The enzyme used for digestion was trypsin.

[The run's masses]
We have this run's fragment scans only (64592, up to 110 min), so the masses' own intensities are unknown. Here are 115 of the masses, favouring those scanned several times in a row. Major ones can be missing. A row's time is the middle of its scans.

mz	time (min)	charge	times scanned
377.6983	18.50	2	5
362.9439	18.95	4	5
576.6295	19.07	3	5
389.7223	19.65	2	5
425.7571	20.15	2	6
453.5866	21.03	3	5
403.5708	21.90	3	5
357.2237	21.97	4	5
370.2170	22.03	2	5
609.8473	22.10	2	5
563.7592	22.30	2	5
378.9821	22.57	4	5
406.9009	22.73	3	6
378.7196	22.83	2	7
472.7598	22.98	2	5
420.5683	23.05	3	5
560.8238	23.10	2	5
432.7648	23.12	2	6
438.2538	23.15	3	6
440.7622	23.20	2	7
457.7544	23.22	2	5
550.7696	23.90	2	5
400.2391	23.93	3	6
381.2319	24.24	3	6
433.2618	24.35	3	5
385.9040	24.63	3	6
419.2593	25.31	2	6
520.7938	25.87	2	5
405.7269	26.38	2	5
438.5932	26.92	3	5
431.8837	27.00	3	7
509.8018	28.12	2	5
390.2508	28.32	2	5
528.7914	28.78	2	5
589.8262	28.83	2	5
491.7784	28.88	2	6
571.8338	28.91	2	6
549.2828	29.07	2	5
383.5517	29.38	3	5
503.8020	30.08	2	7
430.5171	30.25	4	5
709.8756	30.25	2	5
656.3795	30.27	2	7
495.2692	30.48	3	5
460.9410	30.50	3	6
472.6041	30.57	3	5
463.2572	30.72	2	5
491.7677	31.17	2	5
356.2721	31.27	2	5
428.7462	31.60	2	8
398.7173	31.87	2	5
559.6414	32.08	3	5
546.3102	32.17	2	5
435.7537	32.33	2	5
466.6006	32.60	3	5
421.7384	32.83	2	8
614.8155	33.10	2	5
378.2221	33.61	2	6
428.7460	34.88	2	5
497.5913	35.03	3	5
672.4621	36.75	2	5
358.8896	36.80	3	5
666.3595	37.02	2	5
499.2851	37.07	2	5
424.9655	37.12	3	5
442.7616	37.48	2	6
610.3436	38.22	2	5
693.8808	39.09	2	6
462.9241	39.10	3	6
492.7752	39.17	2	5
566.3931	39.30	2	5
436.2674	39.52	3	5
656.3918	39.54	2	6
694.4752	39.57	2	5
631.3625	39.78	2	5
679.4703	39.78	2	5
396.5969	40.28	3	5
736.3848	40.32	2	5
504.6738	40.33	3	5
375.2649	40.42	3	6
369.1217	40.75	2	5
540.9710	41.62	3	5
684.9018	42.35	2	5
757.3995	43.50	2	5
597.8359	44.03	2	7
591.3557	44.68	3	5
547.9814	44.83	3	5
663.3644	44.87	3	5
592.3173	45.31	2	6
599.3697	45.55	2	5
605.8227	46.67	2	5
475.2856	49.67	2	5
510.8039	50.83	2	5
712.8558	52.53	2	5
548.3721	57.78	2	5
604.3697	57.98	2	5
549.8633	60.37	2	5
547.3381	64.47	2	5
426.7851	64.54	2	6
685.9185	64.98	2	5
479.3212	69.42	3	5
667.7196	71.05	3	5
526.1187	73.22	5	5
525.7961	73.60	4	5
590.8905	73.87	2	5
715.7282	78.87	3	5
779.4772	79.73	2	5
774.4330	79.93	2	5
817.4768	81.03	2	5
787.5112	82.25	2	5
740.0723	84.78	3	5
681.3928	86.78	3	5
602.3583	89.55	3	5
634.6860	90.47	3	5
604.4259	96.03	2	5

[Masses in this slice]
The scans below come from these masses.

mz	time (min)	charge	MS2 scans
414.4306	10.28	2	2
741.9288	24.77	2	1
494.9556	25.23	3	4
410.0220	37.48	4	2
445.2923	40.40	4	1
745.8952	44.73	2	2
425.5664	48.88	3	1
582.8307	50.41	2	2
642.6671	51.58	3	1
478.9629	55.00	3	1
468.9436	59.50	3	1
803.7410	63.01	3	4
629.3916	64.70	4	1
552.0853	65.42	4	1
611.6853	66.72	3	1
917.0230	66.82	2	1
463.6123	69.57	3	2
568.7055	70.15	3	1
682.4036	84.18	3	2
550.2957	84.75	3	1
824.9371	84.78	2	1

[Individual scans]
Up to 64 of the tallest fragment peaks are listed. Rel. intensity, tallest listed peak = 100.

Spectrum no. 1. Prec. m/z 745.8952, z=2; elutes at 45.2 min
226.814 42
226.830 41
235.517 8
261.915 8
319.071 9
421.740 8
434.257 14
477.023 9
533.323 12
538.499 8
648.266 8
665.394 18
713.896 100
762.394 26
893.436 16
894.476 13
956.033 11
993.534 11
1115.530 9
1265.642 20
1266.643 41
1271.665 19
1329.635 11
Proposed peptide: [TMTpro]-EVNDMM[Oxidation]K[TMTpro]
Reliability: 85%
Fragment matches:
226.814 42 ?
226.830 41 ?
235.517 8 ?
261.915 8 ?
319.071 9 ?
421.740 8 ?
434.257 14 b1
477.023 9 ?
533.323 12 b2
538.499 8 ?
648.266 8 ?
665.394 18 y3-CH4SO
713.896 100 p-CH4SO^2+
762.394 26 b4
893.436 16 b5
894.476 13 ?
956.033 11 ?
993.534 11 y6-CH4SO
1115.530 9 ?
1265.642 20 ?
1266.643 41 ?
1271.665 19 ?
1329.635 11 ?

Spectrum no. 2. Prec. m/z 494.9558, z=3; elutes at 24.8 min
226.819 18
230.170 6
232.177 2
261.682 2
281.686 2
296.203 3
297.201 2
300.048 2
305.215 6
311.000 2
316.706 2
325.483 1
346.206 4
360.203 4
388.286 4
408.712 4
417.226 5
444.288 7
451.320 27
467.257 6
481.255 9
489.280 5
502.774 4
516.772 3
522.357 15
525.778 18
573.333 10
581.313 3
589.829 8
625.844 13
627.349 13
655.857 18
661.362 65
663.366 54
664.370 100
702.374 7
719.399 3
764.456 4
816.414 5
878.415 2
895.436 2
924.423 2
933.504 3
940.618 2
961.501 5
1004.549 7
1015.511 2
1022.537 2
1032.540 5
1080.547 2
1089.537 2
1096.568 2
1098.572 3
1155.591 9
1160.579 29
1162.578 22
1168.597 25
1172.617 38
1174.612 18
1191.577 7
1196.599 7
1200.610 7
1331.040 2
Proposed peptide: [TMTpro]-REENQAK[TMTpro]
Reliability: 98%
Fragment matches:
226.819 18 ?
230.170 6 ?
232.177 2 ?
261.682 2 y2^2+
281.686 2 ?
296.203 3 ?
297.201 2 ?
300.048 2 ?
305.215 6 cleaved tag
311.000 2 ?
316.706 2 ?
325.483 1 ?
346.206 4 ?
360.203 4 b3^2+
388.286 4 ?
408.712 4 b4-NH3^2+
417.226 5 b4^2+
444.288 7 ?
451.320 27 y1
467.257 6 ?
481.255 9 b5^2+
489.280 5 p-NH3^3+
502.774 4 y6-H2O^2+
516.772 3 b6^2+
522.357 15 y2
525.778 18 ?
573.333 10 b2-NH3
581.313 3 ?
589.829 8 ?
625.844 13 ?
627.349 13 ?
655.857 18 ?
661.362 65 ?
663.366 54 ?
664.370 100 ?
702.374 7 b3-NH3
719.399 3 b3
764.456 4 y4
816.414 5 b4-NH3
878.415 2 ?
895.436 2 ?
924.423 2 ?
933.504 3 a5
940.618 2 ?
961.501 5 b5
1004.549 7 a6
1015.511 2 b6-NH3
1022.537 2 y6
1032.540 5 b6
1080.547 2 ?
1089.537 2 ?
1096.568 2 ?
1098.572 3 ?
1155.591 9 ?
1160.579 29 ?
1162.578 22 ?
1168.597 25 ?
1172.617 38 ?
1174.612 18 ?
1191.577 7 ?
1196.599 7 ?
1200.610 7 ?
1331.040 2 ?

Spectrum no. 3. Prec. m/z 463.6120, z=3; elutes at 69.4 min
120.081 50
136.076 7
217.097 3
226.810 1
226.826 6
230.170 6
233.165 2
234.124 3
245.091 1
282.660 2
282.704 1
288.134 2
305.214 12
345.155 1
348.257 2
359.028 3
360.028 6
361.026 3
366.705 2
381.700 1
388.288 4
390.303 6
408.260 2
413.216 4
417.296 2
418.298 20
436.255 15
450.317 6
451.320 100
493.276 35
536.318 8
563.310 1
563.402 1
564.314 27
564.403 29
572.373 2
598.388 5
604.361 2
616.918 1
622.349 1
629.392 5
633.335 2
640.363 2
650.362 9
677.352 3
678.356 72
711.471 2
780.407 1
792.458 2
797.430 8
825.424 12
Proposed peptide: [TMTpro]-MGANFLK[TMTpro]
Reliability: 99%
Fragment matches:
120.081 50 imm. F
136.076 7 ?
217.097 3 ?
226.810 1 ?
226.826 6 ?
230.170 6 ?
233.165 2 ?
234.124 3 ?
245.091 1 ?
282.660 2 ?
282.704 1 y2^2+
288.134 2 ?
305.214 12 cleaved tag
345.155 1 ?
348.257 2 ?
359.028 3 ?
360.028 6 ?
361.026 3 ?
366.705 2 ?
381.700 1 ?
388.288 4 ?
390.303 6 ?
408.260 2 a1
413.216 4 ?
417.296 2 ?
418.298 20 ?
436.255 15 b1
450.317 6 ?
451.320 100 y1
493.276 35 b2
536.318 8 a3
563.310 1 ?
563.402 1 ?
564.314 27 b3
564.403 29 y2
572.373 2 ?
598.388 5 ?
604.361 2 ?
616.918 1 ?
622.349 1 ?
629.392 5 ?
633.335 2 ?
640.363 2 ?
650.362 9 a4
677.352 3 ?
678.356 72 b4
711.471 2 y3
780.407 1 ?
792.458 2 ?
797.430 8 a5
825.424 12 b5

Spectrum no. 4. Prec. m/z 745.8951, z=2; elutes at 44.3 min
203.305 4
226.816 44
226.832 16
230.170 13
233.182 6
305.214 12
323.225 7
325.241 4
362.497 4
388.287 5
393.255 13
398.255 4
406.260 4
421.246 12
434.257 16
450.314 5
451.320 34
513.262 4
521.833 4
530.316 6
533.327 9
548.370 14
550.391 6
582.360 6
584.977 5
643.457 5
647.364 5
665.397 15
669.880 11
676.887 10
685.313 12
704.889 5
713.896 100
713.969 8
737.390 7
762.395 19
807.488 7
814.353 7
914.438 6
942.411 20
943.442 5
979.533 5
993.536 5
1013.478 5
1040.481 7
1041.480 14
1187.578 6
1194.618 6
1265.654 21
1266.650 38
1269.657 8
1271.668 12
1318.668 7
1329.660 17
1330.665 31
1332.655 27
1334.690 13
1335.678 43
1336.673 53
The same precursor as scan 1. A modification may sit on another residue here, which would move the fragments between the two sites. The peaks in common include scan 1's b1, b2 and b4.
Proposed peptide: [TMTpro]-EVNDM[Oxidation]MK[TMTpro]
Reliability: 85%
Fragment matches:
203.305 4 ?
226.816 44 ?
226.832 16 ?
230.170 13 ?
233.182 6 ?
305.214 12 cleaved tag
323.225 7 ?
325.241 4 ?
362.497 4 ?
388.287 5 ?
393.255 13 ?
398.255 4 ?
406.260 4 a1
421.246 12 ?
434.257 16 b1
450.314 5 ?
451.320 34 y1
513.262 4 ?
521.833 4 ?
530.316 6 ?
533.327 9 b2
548.370 14 ?
550.391 6 ?
582.360 6 y2
584.977 5 ?
643.457 5 ?
647.364 5 b3
665.397 15 y3-CH4SO
669.880 11 ?
676.887 10 ?
685.313 12 ?
704.889 5 ?
713.896 100 p-CH4SO^2+
713.969 8 ?
737.390 7 ?
762.395 19 b4
807.488 7 ?
814.353 7 ?
914.438 6 ?
942.411 20 ?
943.442 5 ?
979.533 5 ?
993.536 5 y6-CH4SO
1013.478 5 ?
1040.481 7 ?
1041.480 14 ?
1187.578 6 ?
1194.618 6 ?
1265.654 21 ?
1266.650 38 ?
1269.657 8 ?
1271.668 12 ?
1318.668 7 ?
1329.660 17 ?
1330.665 31 ?
1332.655 27 ?
1334.690 13 ?
1335.678 43 ?
1336.673 53 ?

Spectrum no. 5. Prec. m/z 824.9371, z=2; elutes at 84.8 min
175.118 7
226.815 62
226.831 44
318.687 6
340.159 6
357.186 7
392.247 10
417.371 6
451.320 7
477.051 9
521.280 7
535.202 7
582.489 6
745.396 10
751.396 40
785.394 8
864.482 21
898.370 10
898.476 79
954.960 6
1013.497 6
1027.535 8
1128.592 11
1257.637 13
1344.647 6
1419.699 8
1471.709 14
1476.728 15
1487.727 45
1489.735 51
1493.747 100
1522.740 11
Proposed peptide: [TMTpro]-SLMDLYTFAQR
Reliability: 99%
Fragment matches:
175.118 7 y1
226.815 62 ?
226.831 44 ?
318.687 6 ?
340.159 6 ?
357.186 7 y3-NH3
392.247 10 b1
417.371 6 ?
451.320 7 ?
477.051 9 ?
521.280 7 y4
535.202 7 ?
582.489 6 ?
745.396 10 ?
751.396 40 b4
785.394 8 y6
864.482 21 b5
898.370 10 ?
898.476 79 y7
954.960 6 ?
1013.497 6 y8
1027.535 8 b6
1128.592 11 b7
1257.637 13 y10
1344.647 6 ?
1419.699 8 ?
1471.709 14 ?
1476.728 15 ?
1487.727 45 ?
1489.735 51 ?
1493.747 100 ?
1522.740 11 ?

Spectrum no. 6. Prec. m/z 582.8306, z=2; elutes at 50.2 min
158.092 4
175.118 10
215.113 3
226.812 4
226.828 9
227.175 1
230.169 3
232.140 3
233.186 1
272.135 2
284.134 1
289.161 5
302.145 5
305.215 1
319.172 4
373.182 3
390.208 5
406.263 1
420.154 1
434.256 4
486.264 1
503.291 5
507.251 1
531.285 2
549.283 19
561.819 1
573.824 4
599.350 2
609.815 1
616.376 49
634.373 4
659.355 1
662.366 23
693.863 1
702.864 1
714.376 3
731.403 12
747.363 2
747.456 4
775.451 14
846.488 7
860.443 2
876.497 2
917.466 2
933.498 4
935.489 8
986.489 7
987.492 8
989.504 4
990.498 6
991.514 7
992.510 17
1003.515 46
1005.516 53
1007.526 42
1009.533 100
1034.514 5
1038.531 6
Proposed peptide: [TMTpro]-EDLLASGR
Reliability: 99%
Fragment matches:
158.092 4 y1-NH3
175.118 10 y1
215.113 3 y2-NH3
226.812 4 ?
226.828 9 ?
227.175 1 ?
230.169 3 ?
232.140 3 y2
233.186 1 ?
272.135 2 ?
284.134 1 ?
289.161 5 ?
302.145 5 y3-NH3
305.215 1 cleaved tag
319.172 4 y3
373.182 3 y4-NH3
390.208 5 y4
406.263 1 a1
420.154 1 ?
434.256 4 b1
486.264 1 y5-NH3
503.291 5 y5
507.251 1 ?
531.285 2 ?
549.283 19 b2
561.819 1 ?
573.824 4 p-H2O^2+
599.350 2 y6-NH3
609.815 1 ?
616.376 49 y6
634.373 4 a3
659.355 1 ?
662.366 23 b3
693.863 1 ?
702.864 1 ?
714.376 3 y7-NH3
731.403 12 y7
747.363 2 ?
747.456 4 a4
775.451 14 b4
846.488 7 b5
860.443 2 ?
876.497 2 ?
917.466 2 ?
933.498 4 ?
935.489 8 ?
986.489 7 ?
987.492 8 ?
989.504 4 ?
990.498 6 ?
991.514 7 ?
992.510 17 ?
1003.515 46 ?
1005.516 53 ?
1007.526 42 ?
1009.533 100 ?
1034.514 5 ?
1038.531 6 ?

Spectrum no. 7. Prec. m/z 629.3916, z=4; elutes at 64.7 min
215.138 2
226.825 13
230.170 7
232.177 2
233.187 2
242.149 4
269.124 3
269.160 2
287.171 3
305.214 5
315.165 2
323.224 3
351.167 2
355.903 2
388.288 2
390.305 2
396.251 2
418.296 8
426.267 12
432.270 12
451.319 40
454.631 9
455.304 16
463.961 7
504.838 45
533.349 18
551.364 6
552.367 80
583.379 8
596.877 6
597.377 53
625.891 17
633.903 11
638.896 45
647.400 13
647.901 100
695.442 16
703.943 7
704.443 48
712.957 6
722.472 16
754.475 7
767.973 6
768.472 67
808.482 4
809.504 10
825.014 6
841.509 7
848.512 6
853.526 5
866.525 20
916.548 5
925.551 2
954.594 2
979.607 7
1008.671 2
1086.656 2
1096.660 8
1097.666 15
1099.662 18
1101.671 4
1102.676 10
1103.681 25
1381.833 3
Proposed peptide: [TMTpro]-K[TMTpro]TAVGQTIQIGSGITK[TMTpro]
Reliability: 99%
Fragment matches:
215.138 2 int TI
226.825 13 ?
230.170 7 ?
232.177 2 ?
233.187 2 ?
242.149 4 int IQ
269.124 3 ?
269.160 2 ?
287.171 3 ?
305.214 5 cleaved tag
315.165 2 int IGSG
323.224 3 ?
351.167 2 ?
355.903 2 ?
388.288 2 ?
390.305 2 ?
396.251 2 y5-H2O^2+
418.296 8 ?
426.267 12 ?
432.270 12 ?
451.319 40 y1
454.631 9 ?
455.304 16 b3^2+
463.961 7 ?
504.838 45 b4^2+
533.349 18 b5^2+
551.364 6 ?
552.367 80 y2
583.379 8 ?
596.877 6 ?
597.377 53 b6^2+
625.891 17 ?
633.903 11 ?
638.896 45 b7-H2O^2+
647.400 13 ?
647.901 100 b7^2+
695.442 16 b8-H2O^2+
703.943 7 ?
704.443 48 b8^2+
712.957 6 ?
722.472 16 y4
754.475 7 ?
767.973 6 ?
768.472 67 b9^2+
808.482 4 ?
809.504 10 y5
825.014 6 b10^2+
841.509 7 ?
848.512 6 y6-H2O
853.526 5 b11^2+
866.525 20 y6
916.548 5 b13-H2O^2+
925.551 2 b13^2+
954.594 2 ?
979.607 7 y7
1008.671 2 b4
1086.656 2 ?
1096.660 8 ?
1097.666 15 ?
1099.662 18 ?
1101.671 4 ?
1102.676 10 ?
1103.681 25 ?
1381.833 3 ?

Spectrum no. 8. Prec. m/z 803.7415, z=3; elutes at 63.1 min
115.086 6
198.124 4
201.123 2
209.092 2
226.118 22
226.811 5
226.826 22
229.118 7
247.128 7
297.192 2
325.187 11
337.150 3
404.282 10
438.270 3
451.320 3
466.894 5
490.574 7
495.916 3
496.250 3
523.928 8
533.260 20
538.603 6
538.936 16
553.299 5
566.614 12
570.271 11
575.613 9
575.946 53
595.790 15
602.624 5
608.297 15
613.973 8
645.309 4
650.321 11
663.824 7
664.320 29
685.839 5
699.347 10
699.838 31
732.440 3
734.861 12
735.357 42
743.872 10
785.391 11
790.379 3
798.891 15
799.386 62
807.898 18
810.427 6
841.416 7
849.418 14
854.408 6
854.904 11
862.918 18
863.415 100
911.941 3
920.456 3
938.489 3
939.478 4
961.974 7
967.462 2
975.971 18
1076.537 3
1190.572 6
Proposed peptide: [TMTpro]-VYAGN[Deamidated]EHNHAAQQPQVLDI
Reliability: 95%
Fragment matches:
115.086 6 ?
198.124 4 int QP-CO
201.123 2 ?
209.092 2 ?
226.118 22 int QP
226.811 5 ?
226.826 22 ?
229.118 7 y2-H2O
247.128 7 y2
297.192 2 ?
325.187 11 int PQV
337.150 3 ?
404.282 10 b1
438.270 3 int PQVL
451.320 3 ?
466.894 5 ?
490.574 7 ?
495.916 3 ?
496.250 3 ?
523.928 8 ?
533.260 20 ?
538.603 6 ?
538.936 16 ?
553.299 5 int PQVLD
566.614 12 ?
570.271 11 ?
575.613 9 ?
575.946 53 ?
595.790 15 b8^2+
602.624 5 ?
608.297 15 ?
613.973 8 ?
645.309 4 ?
650.321 11 ?
663.824 7 ?
664.320 29 b9^2+
685.839 5 ?
699.347 10 ?
699.838 31 b10^2+
732.440 3 ?
734.861 12 ?
735.357 42 b11^2+
743.872 10 ?
785.391 11 ?
790.379 3 b12-H2O^2+
798.891 15 ?
799.386 62 b12^2+
807.898 18 ?
810.427 6 b5
841.416 7 ?
849.418 14 ?
854.408 6 b13-H2O^2+
854.904 11 b13-NH3^2+
862.918 18 ?
863.415 100 b13^2+
911.941 3 b14^2+
920.456 3 ?
938.489 3 ?
939.478 4 b6
961.974 7 ?
967.462 2 b15-NH3^2+
975.971 18 b15^2+
1076.537 3 b7
1190.572 6 b8

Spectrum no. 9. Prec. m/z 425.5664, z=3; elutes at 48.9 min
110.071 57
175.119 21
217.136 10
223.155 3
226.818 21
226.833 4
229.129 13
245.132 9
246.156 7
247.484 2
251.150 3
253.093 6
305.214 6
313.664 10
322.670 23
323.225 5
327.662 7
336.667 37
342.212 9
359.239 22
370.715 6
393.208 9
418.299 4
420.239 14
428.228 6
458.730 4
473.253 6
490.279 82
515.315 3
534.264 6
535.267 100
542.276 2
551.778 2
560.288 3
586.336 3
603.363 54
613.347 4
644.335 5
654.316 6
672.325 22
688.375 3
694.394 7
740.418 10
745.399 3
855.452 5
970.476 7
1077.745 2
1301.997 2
Proposed peptide: [TMTpro]-N[Deamidated]DHLMLAR
Reliability: 99%
Fragment matches:
110.071 57 imm. H
175.119 21 y1
217.136 10 int LM-CO
223.155 3 int HL-CO
226.818 21 ?
226.833 4 ?
229.129 13 y2-NH3
245.132 9 int LM
246.156 7 y2
247.484 2 ?
251.150 3 int HL
253.093 6 int DH
305.214 6 cleaved tag
313.664 10 ?
322.670 23 ?
323.225 5 ?
327.662 7 b3-H2O^2+
336.667 37 b3^2+
342.212 9 y3-NH3
359.239 22 y3
370.715 6 y6^2+
393.208 9 b4^2+
418.299 4 ?
420.239 14 b1
428.228 6 y7^2+
458.730 4 b5^2+
473.253 6 y4-NH3
490.279 82 y4
515.315 3 ?
534.264 6 ?
535.267 100 b2
542.276 2 b7-NH3^2+
551.778 2 ?
560.288 3 ?
586.336 3 y5-NH3
603.363 54 y5
613.347 4 ?
644.335 5 a3
654.316 6 b3-H2O
672.325 22 b3
688.375 3 ?
694.394 7 ?
740.418 10 y6
745.399 3 ?
855.452 5 y7
970.476 7 ?
1077.745 2 ?
1301.997 2 ?

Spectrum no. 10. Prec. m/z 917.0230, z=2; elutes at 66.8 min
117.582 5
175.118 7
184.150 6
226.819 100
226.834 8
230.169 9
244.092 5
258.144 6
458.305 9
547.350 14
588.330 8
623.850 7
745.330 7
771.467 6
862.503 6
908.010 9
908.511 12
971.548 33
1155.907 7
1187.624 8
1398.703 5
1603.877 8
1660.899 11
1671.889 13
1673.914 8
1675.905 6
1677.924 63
Proposed peptide: NK[TMTpro]VTDAEIAEVLAR
Reliability: 99%
Fragment matches:
117.582 5 ?
175.118 7 y1
184.150 6 ?
226.819 100 ?
226.834 8 ?
230.169 9 ?
244.092 5 ?
258.144 6 ?
458.305 9 y4
547.350 14 b2
588.330 8 b8^2+
623.850 7 b9^2+
745.330 7 ?
771.467 6 y7
862.503 6 ?
908.010 9 p-H2O^2+
908.511 12 p-NH3^2+
971.548 33 y9
1155.907 7 ?
1187.624 8 y11
1398.703 5 ?
1603.877 8 ?
1660.899 11 ?
1671.889 13 ?
1673.914 8 ?
1675.905 6 ?
1677.924 63 ?

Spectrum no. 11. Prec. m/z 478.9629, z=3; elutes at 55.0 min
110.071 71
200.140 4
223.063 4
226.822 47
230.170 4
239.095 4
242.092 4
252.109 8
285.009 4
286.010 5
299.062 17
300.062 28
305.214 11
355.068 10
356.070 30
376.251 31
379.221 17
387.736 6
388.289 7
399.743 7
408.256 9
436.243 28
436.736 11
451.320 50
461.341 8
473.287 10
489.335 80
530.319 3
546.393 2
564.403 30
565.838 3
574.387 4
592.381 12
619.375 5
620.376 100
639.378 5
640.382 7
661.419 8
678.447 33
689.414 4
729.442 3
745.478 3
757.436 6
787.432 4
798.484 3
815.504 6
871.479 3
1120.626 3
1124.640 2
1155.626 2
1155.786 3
Proposed peptide: [TMTpro]-ALMHNLK[TMTpro]
Reliability: 99%
Fragment matches:
110.071 71 imm. H
200.140 4 ?
223.063 4 ?
226.822 47 ?
230.170 4 ?
239.095 4 ?
242.092 4 ?
252.109 8 int HN
285.009 4 ?
286.010 5 ?
299.062 17 ?
300.062 28 ?
305.214 11 cleaved tag
355.068 10 ?
356.070 30 ?
376.251 31 b1
379.221 17 b4^2+
387.736 6 ?
388.289 7 ?
399.743 7 y4-NH3^2+
408.256 9 y4^2+
436.243 28 b5^2+
436.736 11 ?
451.320 50 y1
461.341 8 a2
473.287 10 p-NH3^3+
489.335 80 b2
530.319 3 y6^2+
546.393 2 y2-H2O
564.403 30 y2
565.838 3 ?
574.387 4 ?
592.381 12 a3
619.375 5 ?
620.376 100 b3
639.378 5 ?
640.382 7 ?
661.419 8 y3-NH3
678.447 33 y3
689.414 4 ?
729.442 3 a4
745.478 3 ?
757.436 6 b4
787.432 4 ?
798.484 3 y4-NH3
815.504 6 y4
871.479 3 b5
1120.626 3 ?
1124.640 2 ?
1155.626 2 ?
1155.786 3 ?

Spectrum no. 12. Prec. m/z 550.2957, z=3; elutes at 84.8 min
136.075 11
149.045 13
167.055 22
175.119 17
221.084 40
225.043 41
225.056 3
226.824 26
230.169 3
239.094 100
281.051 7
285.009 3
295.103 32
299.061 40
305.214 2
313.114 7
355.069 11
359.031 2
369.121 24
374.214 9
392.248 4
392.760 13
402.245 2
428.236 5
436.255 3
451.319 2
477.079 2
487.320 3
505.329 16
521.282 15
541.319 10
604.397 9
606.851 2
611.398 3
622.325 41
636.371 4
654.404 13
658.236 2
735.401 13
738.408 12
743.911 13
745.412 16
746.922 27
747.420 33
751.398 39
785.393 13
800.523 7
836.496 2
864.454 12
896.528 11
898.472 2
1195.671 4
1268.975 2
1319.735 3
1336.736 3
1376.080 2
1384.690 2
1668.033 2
Same neutral mass as scan 5, at another charge and at about the same time. The peaks in common include that scan's b1, b4, y1, y4, y6 and y7.
Proposed peptide: [TMTpro]-SLMDLYTFAQR
Reliability: 99%
Fragment matches:
136.075 11 imm. Y
149.045 13 ?
167.055 22 ?
175.119 17 y1
221.084 40 ?
225.043 41 ?
225.056 3 ?
226.824 26 ?
230.169 3 ?
239.094 100 ?
281.051 7 ?
285.009 3 ?
295.103 32 ?
299.061 40 ?
305.214 2 cleaved tag
313.114 7 ?
355.069 11 ?
359.031 2 ?
369.121 24 ?
374.214 9 y3
392.248 4 b1
392.760 13 ?
402.245 2 ?
428.236 5 ?
436.255 3 ?
451.319 2 ?
477.079 2 ?
487.320 3 b2-H2O
505.329 16 b2
521.282 15 y4
541.319 10 ?
604.397 9 ?
606.851 2 ?
611.398 3 ?
622.325 41 y5
636.371 4 b3
654.404 13 ?
658.236 2 ?
735.401 13 ?
738.408 12 ?
743.911 13 ?
745.412 16 ?
746.922 27 ?
747.420 33 ?
751.398 39 b4
785.393 13 y6
800.523 7 ?
836.496 2 ?
864.454 12 ?
896.528 11 ?
898.472 2 y7
1195.671 4 ?
1268.975 2 ?
1319.735 3 ?
1336.736 3 ?
1376.080 2 ?
1384.690 2 ?
1668.033 2 ?

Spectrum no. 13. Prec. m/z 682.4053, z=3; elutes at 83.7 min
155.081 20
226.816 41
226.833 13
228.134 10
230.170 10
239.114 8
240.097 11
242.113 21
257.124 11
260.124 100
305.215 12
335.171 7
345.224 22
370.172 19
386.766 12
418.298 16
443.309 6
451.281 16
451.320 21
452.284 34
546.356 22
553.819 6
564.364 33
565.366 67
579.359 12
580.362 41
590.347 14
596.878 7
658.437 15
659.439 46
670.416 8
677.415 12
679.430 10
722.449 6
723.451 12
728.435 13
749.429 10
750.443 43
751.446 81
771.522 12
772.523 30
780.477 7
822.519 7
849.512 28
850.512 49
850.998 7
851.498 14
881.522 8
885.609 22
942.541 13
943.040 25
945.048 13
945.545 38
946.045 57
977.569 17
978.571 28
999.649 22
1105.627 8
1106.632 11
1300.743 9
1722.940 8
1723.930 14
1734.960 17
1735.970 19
Proposed peptide: [TMTpro]-IGDGK[TMTpro]IFVFDVAR
Reliability: 90%
Fragment matches:
155.081 20 ?
226.816 41 ?
226.833 13 ?
228.134 10 ?
230.170 10 ?
239.114 8 ?
240.097 11 ?
242.113 21 ?
257.124 11 ?
260.124 100 ?
305.215 12 cleaved tag
335.171 7 ?
345.224 22 y3
370.172 19 ?
386.766 12 ?
418.298 16 b1
443.309 6 ?
451.281 16 ?
451.320 21 ?
452.284 34 ?
546.356 22 ?
553.819 6 ?
564.364 33 ?
565.366 67 ?
579.359 12 ?
580.362 41 ?
590.347 14 b3
596.878 7 b6^2+
658.437 15 ?
659.439 46 ?
670.416 8 b7^2+
677.415 12 ?
679.430 10 ?
722.449 6 ?
723.451 12 ?
728.435 13 y10^2+
749.429 10 ?
750.443 43 ?
751.446 81 ?
771.522 12 ?
772.523 30 ?
780.477 7 ?
822.519 7 ?
849.512 28 ?
850.512 49 ?
850.998 7 b10^2+
851.498 14 b10^2+ isotope
881.522 8 ?
885.609 22 ?
942.541 13 ?
943.040 25 ?
945.048 13 ?
945.545 38 ?
946.045 57 ?
977.569 17 ?
978.571 28 ?
999.649 22 ?
1105.627 8 ?
1106.632 11 ?
1300.743 9 ?
1722.940 8 ?
1723.930 14 ?
1734.960 17 ?
1735.970 19 ?
Likely co-fragmented peptide: [TMTpro]-FIWVQQPGS, 2+, precursor 683.38. Ions: 260.124 y3, 565.366 b2, 751.446 b3, 850.512 b4, 978.571 b5, 1106.632 b6

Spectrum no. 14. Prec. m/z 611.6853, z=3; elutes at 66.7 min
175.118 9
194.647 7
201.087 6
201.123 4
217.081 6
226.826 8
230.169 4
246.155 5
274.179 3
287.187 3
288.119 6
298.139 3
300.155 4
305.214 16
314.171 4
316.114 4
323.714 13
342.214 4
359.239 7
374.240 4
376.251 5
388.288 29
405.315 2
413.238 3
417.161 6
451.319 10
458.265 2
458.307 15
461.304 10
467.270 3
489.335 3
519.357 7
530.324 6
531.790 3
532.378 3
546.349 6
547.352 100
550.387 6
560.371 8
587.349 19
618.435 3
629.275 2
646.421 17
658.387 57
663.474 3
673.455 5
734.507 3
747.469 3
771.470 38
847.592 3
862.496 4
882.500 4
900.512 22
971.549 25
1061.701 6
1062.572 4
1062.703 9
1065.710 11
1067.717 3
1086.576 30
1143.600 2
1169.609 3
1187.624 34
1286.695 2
The same neutral mass as scan 10, at another charge and at about the same time. Recurring here: that scan's b2, y1, y4, y7, y9 and y11.
Proposed peptide: NK[TMTpro]VTDAEIAEVLAR
Reliability: 99%
Fragment matches:
175.118 9 y1
194.647 7 ?
201.087 6 int AE
201.123 4 int VT
217.081 6 int TD
226.826 8 ?
230.169 4 ?
246.155 5 y2
274.179 3 b2^2+
287.187 3 ?
288.119 6 int TDA
298.139 3 ?
300.155 4 int AEV
305.214 16 cleaved tag
314.171 4 int AEI
316.114 4 int DAE
323.714 13 b3^2+
342.214 4 y3-NH3
359.239 7 y3
374.240 4 b4^2+
376.251 5 ?
388.288 29 ?
405.315 2 ?
413.238 3 int IAEV
417.161 6 int TDAE
451.319 10 ?
458.265 2 b6-H2O^2+
458.307 15 y4
461.304 10 ?
467.270 3 b6^2+
489.335 3 ?
519.357 7 a2
530.324 6 b2-NH3
531.790 3 b7^2+
532.378 3 int K[TMTpro]V
546.349 6 ?
547.352 100 b2
550.387 6 ?
560.371 8 ?
587.349 19 y5
618.435 3 ?
629.275 2 ?
646.421 17 b3
658.387 57 y6
663.474 3 ?
673.455 5 ?
734.507 3 ?
747.469 3 b4
771.470 38 y7
847.592 3 ?
862.496 4 b5
882.500 4 y8-H2O
900.512 22 y8
971.549 25 y9
1061.701 6 ?
1062.572 4 b7
1062.703 9 ?
1065.710 11 ?
1067.717 3 ?
1086.576 30 y10
1143.600 2 ?
1169.609 3 y11-H2O
1187.624 34 y11
1286.695 2 y12

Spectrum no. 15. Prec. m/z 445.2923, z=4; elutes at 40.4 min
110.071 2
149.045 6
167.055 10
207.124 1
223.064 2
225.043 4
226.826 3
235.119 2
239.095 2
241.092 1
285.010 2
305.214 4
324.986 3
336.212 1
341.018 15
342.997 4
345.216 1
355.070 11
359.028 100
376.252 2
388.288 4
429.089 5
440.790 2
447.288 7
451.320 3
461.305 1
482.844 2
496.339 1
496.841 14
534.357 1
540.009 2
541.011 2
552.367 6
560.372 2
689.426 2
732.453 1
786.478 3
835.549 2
Proposed peptide: [TMTpro]-AAIK[TMTpro]PHTK[TMTpro]
Reliability: 99%
Fragment matches:
110.071 2 imm. H
149.045 6 ?
167.055 10 ?
207.124 1 ?
223.064 2 ?
225.043 4 ?
226.826 3 ?
235.119 2 ?
239.095 2 ?
241.092 1 ?
285.010 2 ?
305.214 4 cleaved tag
324.986 3 ?
336.212 1 y3-H2O^2+
341.018 15 ?
342.997 4 ?
345.216 1 y3^2+
355.070 11 ?
359.028 100 ?
376.252 2 b1
388.288 4 ?
429.089 5 ?
440.790 2 p-H2O^4+
447.288 7 b2
451.320 3 y1
461.305 1 ?
482.844 2 ?
496.339 1 ?
496.841 14 b4^2+
534.357 1 y2-H2O
540.009 2 ?
541.011 2 ?
552.367 6 y2
560.372 2 b3
689.426 2 y3
732.453 1 ?
786.478 3 y4
835.549 2 ?

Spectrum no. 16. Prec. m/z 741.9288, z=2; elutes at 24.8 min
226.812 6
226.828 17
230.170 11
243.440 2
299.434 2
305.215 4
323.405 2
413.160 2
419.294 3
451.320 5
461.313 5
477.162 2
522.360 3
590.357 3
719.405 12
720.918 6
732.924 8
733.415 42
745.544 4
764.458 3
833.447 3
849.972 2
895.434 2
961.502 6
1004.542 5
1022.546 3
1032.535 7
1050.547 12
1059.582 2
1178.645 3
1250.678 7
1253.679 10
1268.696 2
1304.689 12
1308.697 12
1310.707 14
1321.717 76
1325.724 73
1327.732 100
The same neutral mass as scan 2, at another charge and at about the same time. Recurring here: scan 2's b3, b5, b6, y1, y2, y4 and y6.
Proposed peptide: [TMTpro]-REENQAK[TMTpro]
Reliability: 99%
Fragment matches:
226.812 6 ?
226.828 17 ?
230.170 11 ?
243.440 2 ?
299.434 2 ?
305.215 4 cleaved tag
323.405 2 ?
413.160 2 ?
419.294 3 ?
451.320 5 y1
461.313 5 b1
477.162 2 ?
522.360 3 y2
590.357 3 b2
719.405 12 b3
720.918 6 ?
732.924 8 p-H2O^2+
733.415 42 p-NH3^2+
745.544 4 ?
764.458 3 y4
833.447 3 b4
849.972 2 ?
895.434 2 ?
961.502 6 b5
1004.542 5 y6-H2O
1022.546 3 y6
1032.535 7 b6
1050.547 12 ?
1059.582 2 ?
1178.645 3 ?
1250.678 7 ?
1253.679 10 ?
1268.696 2 ?
1304.689 12 ?
1308.697 12 ?
1310.707 14 ?
1321.717 76 ?
1325.724 73 ?
1327.732 100 ?

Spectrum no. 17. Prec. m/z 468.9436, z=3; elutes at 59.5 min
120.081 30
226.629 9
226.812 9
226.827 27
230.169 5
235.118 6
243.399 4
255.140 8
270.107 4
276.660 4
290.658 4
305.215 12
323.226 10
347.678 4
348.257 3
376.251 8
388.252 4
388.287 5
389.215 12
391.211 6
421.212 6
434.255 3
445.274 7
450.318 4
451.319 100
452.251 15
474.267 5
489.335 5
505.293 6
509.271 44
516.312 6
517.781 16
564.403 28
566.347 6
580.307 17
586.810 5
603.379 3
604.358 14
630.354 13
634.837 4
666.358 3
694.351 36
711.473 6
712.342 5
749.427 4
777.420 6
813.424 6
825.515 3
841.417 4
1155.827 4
Compared with scan 3, this peptide measures about 15.99 Da heavier. The peaks in common include scan 3's y1, y2 and y3. Shifted by that mass: scan 3's b1 to 452.251, b2 to 509.271, b3 to 580.307, b4 to 694.351, b5 to 841.417.
Proposed peptide: [TMTpro]-M[Oxidation]GANFLK[TMTpro]
Reliability: 99%
Fragment matches:
120.081 30 imm. F
226.629 9 ?
226.812 9 ?
226.827 27 ?
230.169 5 ?
235.118 6 ?
243.399 4 ?
255.140 8 ?
270.107 4 ?
276.660 4 ?
290.658 4 ?
305.215 12 cleaved tag
323.226 10 ?
347.678 4 ?
348.257 3 ?
376.251 8 ?
388.252 4 ?
388.287 5 ?
389.215 12 ?
391.211 6 ?
421.212 6 ?
434.255 3 ?
445.274 7 b2-CH4SO
450.318 4 ?
451.319 100 y1
452.251 15 b1
474.267 5 ?
489.335 5 ?
505.293 6 ?
509.271 44 b2
516.312 6 b3-CH4SO
517.781 16 ?
564.403 28 y2
566.347 6 ?
580.307 17 b3
586.810 5 ?
603.379 3 ?
604.358 14 ?
630.354 13 b4-CH4SO
634.837 4 ?
666.358 3 a4
694.351 36 b4
711.473 6 y3
712.342 5 ?
749.427 4 ?
777.420 6 b5-CH4SO
813.424 6 a5
825.515 3 y4
841.417 4 b5
1155.827 4 ?

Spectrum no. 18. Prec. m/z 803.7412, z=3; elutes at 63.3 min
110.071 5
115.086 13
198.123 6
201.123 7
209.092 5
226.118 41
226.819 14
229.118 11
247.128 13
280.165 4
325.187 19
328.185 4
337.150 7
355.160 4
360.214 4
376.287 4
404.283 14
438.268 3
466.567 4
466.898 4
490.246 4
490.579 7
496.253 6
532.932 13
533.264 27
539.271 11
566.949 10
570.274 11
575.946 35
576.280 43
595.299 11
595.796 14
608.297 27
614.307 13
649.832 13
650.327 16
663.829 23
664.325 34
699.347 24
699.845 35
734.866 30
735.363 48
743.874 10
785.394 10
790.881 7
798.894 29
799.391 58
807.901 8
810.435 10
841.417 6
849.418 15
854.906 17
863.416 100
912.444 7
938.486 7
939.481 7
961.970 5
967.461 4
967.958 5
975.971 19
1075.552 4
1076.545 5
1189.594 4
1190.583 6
Same precursor as scan 8 and at about the same time. Shared peaks include that scan's b8^2+, b9^2+, b10^2+, b11^2+, b12^2+, b13^2+, b15^2+ and y2.
Proposed peptide: [TMTpro]-VYAGN[Deamidated]EHNHAAQQPQVLDI
Reliability: 90%
Fragment matches:
110.071 5 imm. H
115.086 13 ?
198.123 6 int QP-CO
201.123 7 ?
209.092 5 ?
226.118 41 int QP
226.819 14 ?
229.118 11 y2-H2O
247.128 13 y2
280.165 4 ?
325.187 19 int PQV
328.185 4 ?
337.150 7 ?
355.160 4 ?
360.214 4 y3
376.287 4 a1
404.283 14 b1
438.268 3 ?
466.567 4 ?
466.898 4 ?
490.246 4 ?
490.579 7 ?
496.253 6 ?
532.932 13 ?
533.264 27 ?
539.271 11 ?
566.949 10 ?
570.274 11 ?
575.946 35 ?
576.280 43 ?
595.299 11 ?
595.796 14 b8^2+
608.297 27 ?
614.307 13 ?
649.832 13 ?
650.327 16 ?
663.829 23 ?
664.325 34 b9^2+
699.347 24 ?
699.845 35 b10^2+
734.866 30 ?
735.363 48 b11^2+
743.874 10 ?
785.394 10 ?
790.881 7 b12-NH3^2+
798.894 29 ?
799.391 58 b12^2+
807.901 8 ?
810.435 10 b5
841.417 6 ?
849.418 15 ?
854.906 17 b13-NH3^2+
863.416 100 b13^2+
912.444 7 ?
938.486 7 ?
939.481 7 b6
961.970 5 ?
967.461 4 b15-NH3^2+
967.958 5 b15-NH3^2+ isotope
975.971 19 b15^2+
1075.552 4 ?
1076.545 5 b7
1189.594 4 ?
1190.583 6 b8

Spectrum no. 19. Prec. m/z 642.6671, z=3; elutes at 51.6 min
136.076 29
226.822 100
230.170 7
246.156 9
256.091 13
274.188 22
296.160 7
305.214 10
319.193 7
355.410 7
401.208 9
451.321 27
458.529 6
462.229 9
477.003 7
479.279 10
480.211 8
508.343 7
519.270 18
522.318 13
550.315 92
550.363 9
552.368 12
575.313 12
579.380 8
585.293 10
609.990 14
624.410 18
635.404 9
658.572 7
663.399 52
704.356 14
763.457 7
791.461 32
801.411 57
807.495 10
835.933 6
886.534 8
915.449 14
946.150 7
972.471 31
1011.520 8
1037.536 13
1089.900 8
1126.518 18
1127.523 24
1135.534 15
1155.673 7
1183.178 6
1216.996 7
Proposed peptide: [TMTpro]-SSAIQYGNPEISEAR
Reliability: 99%
Fragment matches:
136.076 29 imm. Y
226.822 100 ?
230.170 7 ?
246.156 9 y2
256.091 13 ?
274.188 22 ?
296.160 7 ?
305.214 10 cleaved tag
319.193 7 ?
355.410 7 ?
401.208 9 y7^2+
451.321 27 ?
458.529 6 ?
462.229 9 y4
477.003 7 ?
479.279 10 b2
480.211 8 ?
508.343 7 ?
519.270 18 ?
522.318 13 a3
550.315 92 b3
550.363 9 ?
552.368 12 ?
575.313 12 y5
579.380 8 ?
585.293 10 ?
609.990 14 ?
624.410 18 ?
635.404 9 a4
658.572 7 ?
663.399 52 b4
704.356 14 y6
763.457 7 a5
791.461 32 b5
801.411 57 y7
807.495 10 ?
835.933 6 ?
886.534 8 ?
915.449 14 y8
946.150 7 ?
972.471 31 y9
1011.520 8 ?
1037.536 13 ?
1089.900 8 ?
1126.518 18 ?
1127.523 24 ?
1135.534 15 y10
1155.673 7 ?
1183.178 6 ?
1216.996 7 ?

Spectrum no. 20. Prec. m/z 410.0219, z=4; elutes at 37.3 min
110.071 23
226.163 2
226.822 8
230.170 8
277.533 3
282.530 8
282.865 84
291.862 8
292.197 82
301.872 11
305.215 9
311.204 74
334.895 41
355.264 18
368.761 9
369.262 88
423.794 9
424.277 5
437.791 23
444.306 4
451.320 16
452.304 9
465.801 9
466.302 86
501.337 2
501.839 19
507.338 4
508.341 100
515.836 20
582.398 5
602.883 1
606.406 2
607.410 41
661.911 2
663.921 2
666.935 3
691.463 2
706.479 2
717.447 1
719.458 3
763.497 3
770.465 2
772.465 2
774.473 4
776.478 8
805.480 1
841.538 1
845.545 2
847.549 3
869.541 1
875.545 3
Proposed peptide: [TMTpro]-K[TMTpro]HGVVGK[TMTpro]
Reliability: 99%
Fragment matches:
110.071 23 imm. H
226.163 2 y1^2+
226.822 8 ?
230.170 8 ?
277.533 3 ?
282.530 8 ?
282.865 84 ?
291.862 8 ?
292.197 82 b2^3+
301.872 11 ?
305.215 9 cleaved tag
311.204 74 b3^3+
334.895 41 ?
355.264 18 ?
368.761 9 ?
369.262 88 b1^2+
423.794 9 ?
424.277 5 ?
437.791 23 b2^2+
444.306 4 ?
451.320 16 y1
452.304 9 ?
465.801 9 ?
466.302 86 b3^2+
501.337 2 ?
501.839 19 ?
507.338 4 ?
508.341 100 y2
515.836 20 b4^2+
582.398 5 ?
602.883 1 ?
606.406 2 ?
607.410 41 y3
661.911 2 ?
663.921 2 ?
666.935 3 ?
691.463 2 ?
706.479 2 y4
717.447 1 ?
719.458 3 ?
763.497 3 y5
770.465 2 ?
772.465 2 ?
774.473 4 ?
776.478 8 ?
805.480 1 ?
841.538 1 ?
845.545 2 ?
847.549 3 ?
869.541 1 ?
875.545 3 ?

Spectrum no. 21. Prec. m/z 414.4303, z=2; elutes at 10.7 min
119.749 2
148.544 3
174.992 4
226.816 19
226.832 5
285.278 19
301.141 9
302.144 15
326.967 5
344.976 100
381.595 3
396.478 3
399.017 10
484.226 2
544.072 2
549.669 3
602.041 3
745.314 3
Proposed peptide: unidentified

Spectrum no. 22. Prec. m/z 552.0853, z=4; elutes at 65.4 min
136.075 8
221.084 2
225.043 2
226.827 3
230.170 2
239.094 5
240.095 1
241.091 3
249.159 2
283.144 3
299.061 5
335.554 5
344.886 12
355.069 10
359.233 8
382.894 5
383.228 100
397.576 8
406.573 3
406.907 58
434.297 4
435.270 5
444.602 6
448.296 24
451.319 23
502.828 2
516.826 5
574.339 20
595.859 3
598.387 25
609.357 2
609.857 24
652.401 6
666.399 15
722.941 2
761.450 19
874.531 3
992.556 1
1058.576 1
Proposed peptide: [TMTpro]-K[TMTpro]SAHDALIYFK[TMTpro]
Reliability: 99%
Fragment matches:
136.075 8 imm. Y
221.084 2 ?
225.043 2 ?
226.827 3 ?
230.170 2 ?
239.094 5 ?
240.095 1 ?
241.091 3 ?
249.159 2 ?
283.144 3 ?
299.061 5 ?
335.554 5 ?
344.886 12 b4^3+
355.069 10 ?
359.233 8 ?
382.894 5 ?
383.228 100 b5^3+
397.576 8 ?
406.573 3 ?
406.907 58 b6^3+
434.297 4 y1-NH3
435.270 5 ?
444.602 6 b7^3+
448.296 24 b3^2+
451.319 23 y1
502.828 2 ?
516.826 5 b4^2+
574.339 20 b5^2+
595.859 3 ?
598.387 25 y2
609.357 2 ?
609.857 24 b6^2+
652.401 6 ?
666.399 15 b7^2+
722.941 2 b8^2+
761.450 19 y3
874.531 3 y4
992.556 1 ?
1058.576 1 ?

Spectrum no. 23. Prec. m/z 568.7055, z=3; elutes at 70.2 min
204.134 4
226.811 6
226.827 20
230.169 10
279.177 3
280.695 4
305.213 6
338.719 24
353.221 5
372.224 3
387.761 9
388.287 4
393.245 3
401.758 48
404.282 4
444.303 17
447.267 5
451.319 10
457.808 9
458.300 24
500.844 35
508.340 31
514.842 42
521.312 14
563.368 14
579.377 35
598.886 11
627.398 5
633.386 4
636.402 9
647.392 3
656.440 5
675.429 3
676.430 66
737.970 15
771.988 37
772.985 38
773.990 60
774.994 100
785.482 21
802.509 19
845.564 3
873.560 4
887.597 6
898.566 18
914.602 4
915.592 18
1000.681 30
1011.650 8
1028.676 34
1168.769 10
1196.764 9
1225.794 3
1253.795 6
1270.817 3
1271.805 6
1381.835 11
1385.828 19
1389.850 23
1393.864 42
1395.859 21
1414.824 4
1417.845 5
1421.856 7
Proposed peptide: [TMTpro]-VRLEILPAGK[TMTpro]
Reliability: 99%
Fragment matches:
204.134 4 ?
226.811 6 ?
226.827 20 ?
230.169 10 ?
279.177 3 ?
280.695 4 b2^2+
305.213 6 cleaved tag
338.719 24 y4^2+
353.221 5 ?
372.224 3 ?
387.761 9 ?
388.287 4 ?
393.245 3 b4-NH3^2+
401.758 48 b4^2+
404.282 4 b1
444.303 17 ?
447.267 5 ?
451.319 10 y1
457.808 9 ?
458.300 24 b5^2+
500.844 35 ?
508.340 31 y2
514.842 42 b6^2+
521.312 14 ?
563.368 14 b7^2+
579.377 35 y3
598.886 11 b8^2+
627.398 5 b9^2+
633.386 4 ?
636.402 9 ?
647.392 3 ?
656.440 5 b3-NH3
675.429 3 ?
676.430 66 y4
737.970 15 ?
771.988 37 ?
772.985 38 ?
773.990 60 ?
774.994 100 ?
785.482 21 b4-NH3
802.509 19 b4
845.564 3 ?
873.560 4 ?
887.597 6 a5
898.566 18 b5-NH3
914.602 4 ?
915.592 18 b5
1000.681 30 a6
1011.650 8 b6-NH3
1028.676 34 b6
1168.769 10 a8
1196.764 9 b8
1225.794 3 a9
1253.795 6 b9
1270.817 3 ?
1271.805 6 ?
1381.835 11 ?
1385.828 19 ?
1389.850 23 ?
1393.864 42 ?
1395.859 21 ?
1414.824 4 ?
1417.845 5 ?
1421.856 7 ?

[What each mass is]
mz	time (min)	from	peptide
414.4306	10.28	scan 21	unlabelled
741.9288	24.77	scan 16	[TMTpro]-REENQAK[TMTpro]
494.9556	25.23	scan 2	[TMTpro]-REENQAK[TMTpro]
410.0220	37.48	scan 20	[TMTpro]-K[TMTpro]HGVVGK[TMTpro]
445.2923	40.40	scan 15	[TMTpro]-AAIK[TMTpro]PHTK[TMTpro]
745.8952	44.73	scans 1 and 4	[TMTpro]-EVNDM[Oxidation]MK[TMTpro]
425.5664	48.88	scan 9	[TMTpro]-N[Deamidated]DHLMLAR
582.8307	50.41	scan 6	[TMTpro]-EDLLASGR
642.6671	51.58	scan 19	[TMTpro]-SSAIQYGNPEISEAR
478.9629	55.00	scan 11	[TMTpro]-ALMHNLK[TMTpro]
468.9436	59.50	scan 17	[TMTpro]-M[Oxidation]GANFLK[TMTpro]
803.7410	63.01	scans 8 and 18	[TMTpro]-VYAGN[Deamidated]EHNHAAQQPQVLDI
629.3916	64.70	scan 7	[TMTpro]-K[TMTpro]TAVGQTIQIGSGITK[TMTpro]
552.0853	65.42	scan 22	[TMTpro]-K[TMTpro]SAHDALIYFK[TMTpro]
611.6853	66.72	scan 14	NK[TMTpro]VTDAEIAEVLAR
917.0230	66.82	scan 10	NK[TMTpro]VTDAEIAEVLAR
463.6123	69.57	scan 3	[TMTpro]-MGANFLK[TMTpro]
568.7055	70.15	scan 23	[TMTpro]-VRLEILPAGK[TMTpro]
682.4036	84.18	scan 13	[TMTpro]-IGDGK[TMTpro]IFVFDVAR
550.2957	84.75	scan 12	[TMTpro]-SLMDLYTFAQR
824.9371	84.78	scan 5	[TMTpro]-SLMDLYTFAQR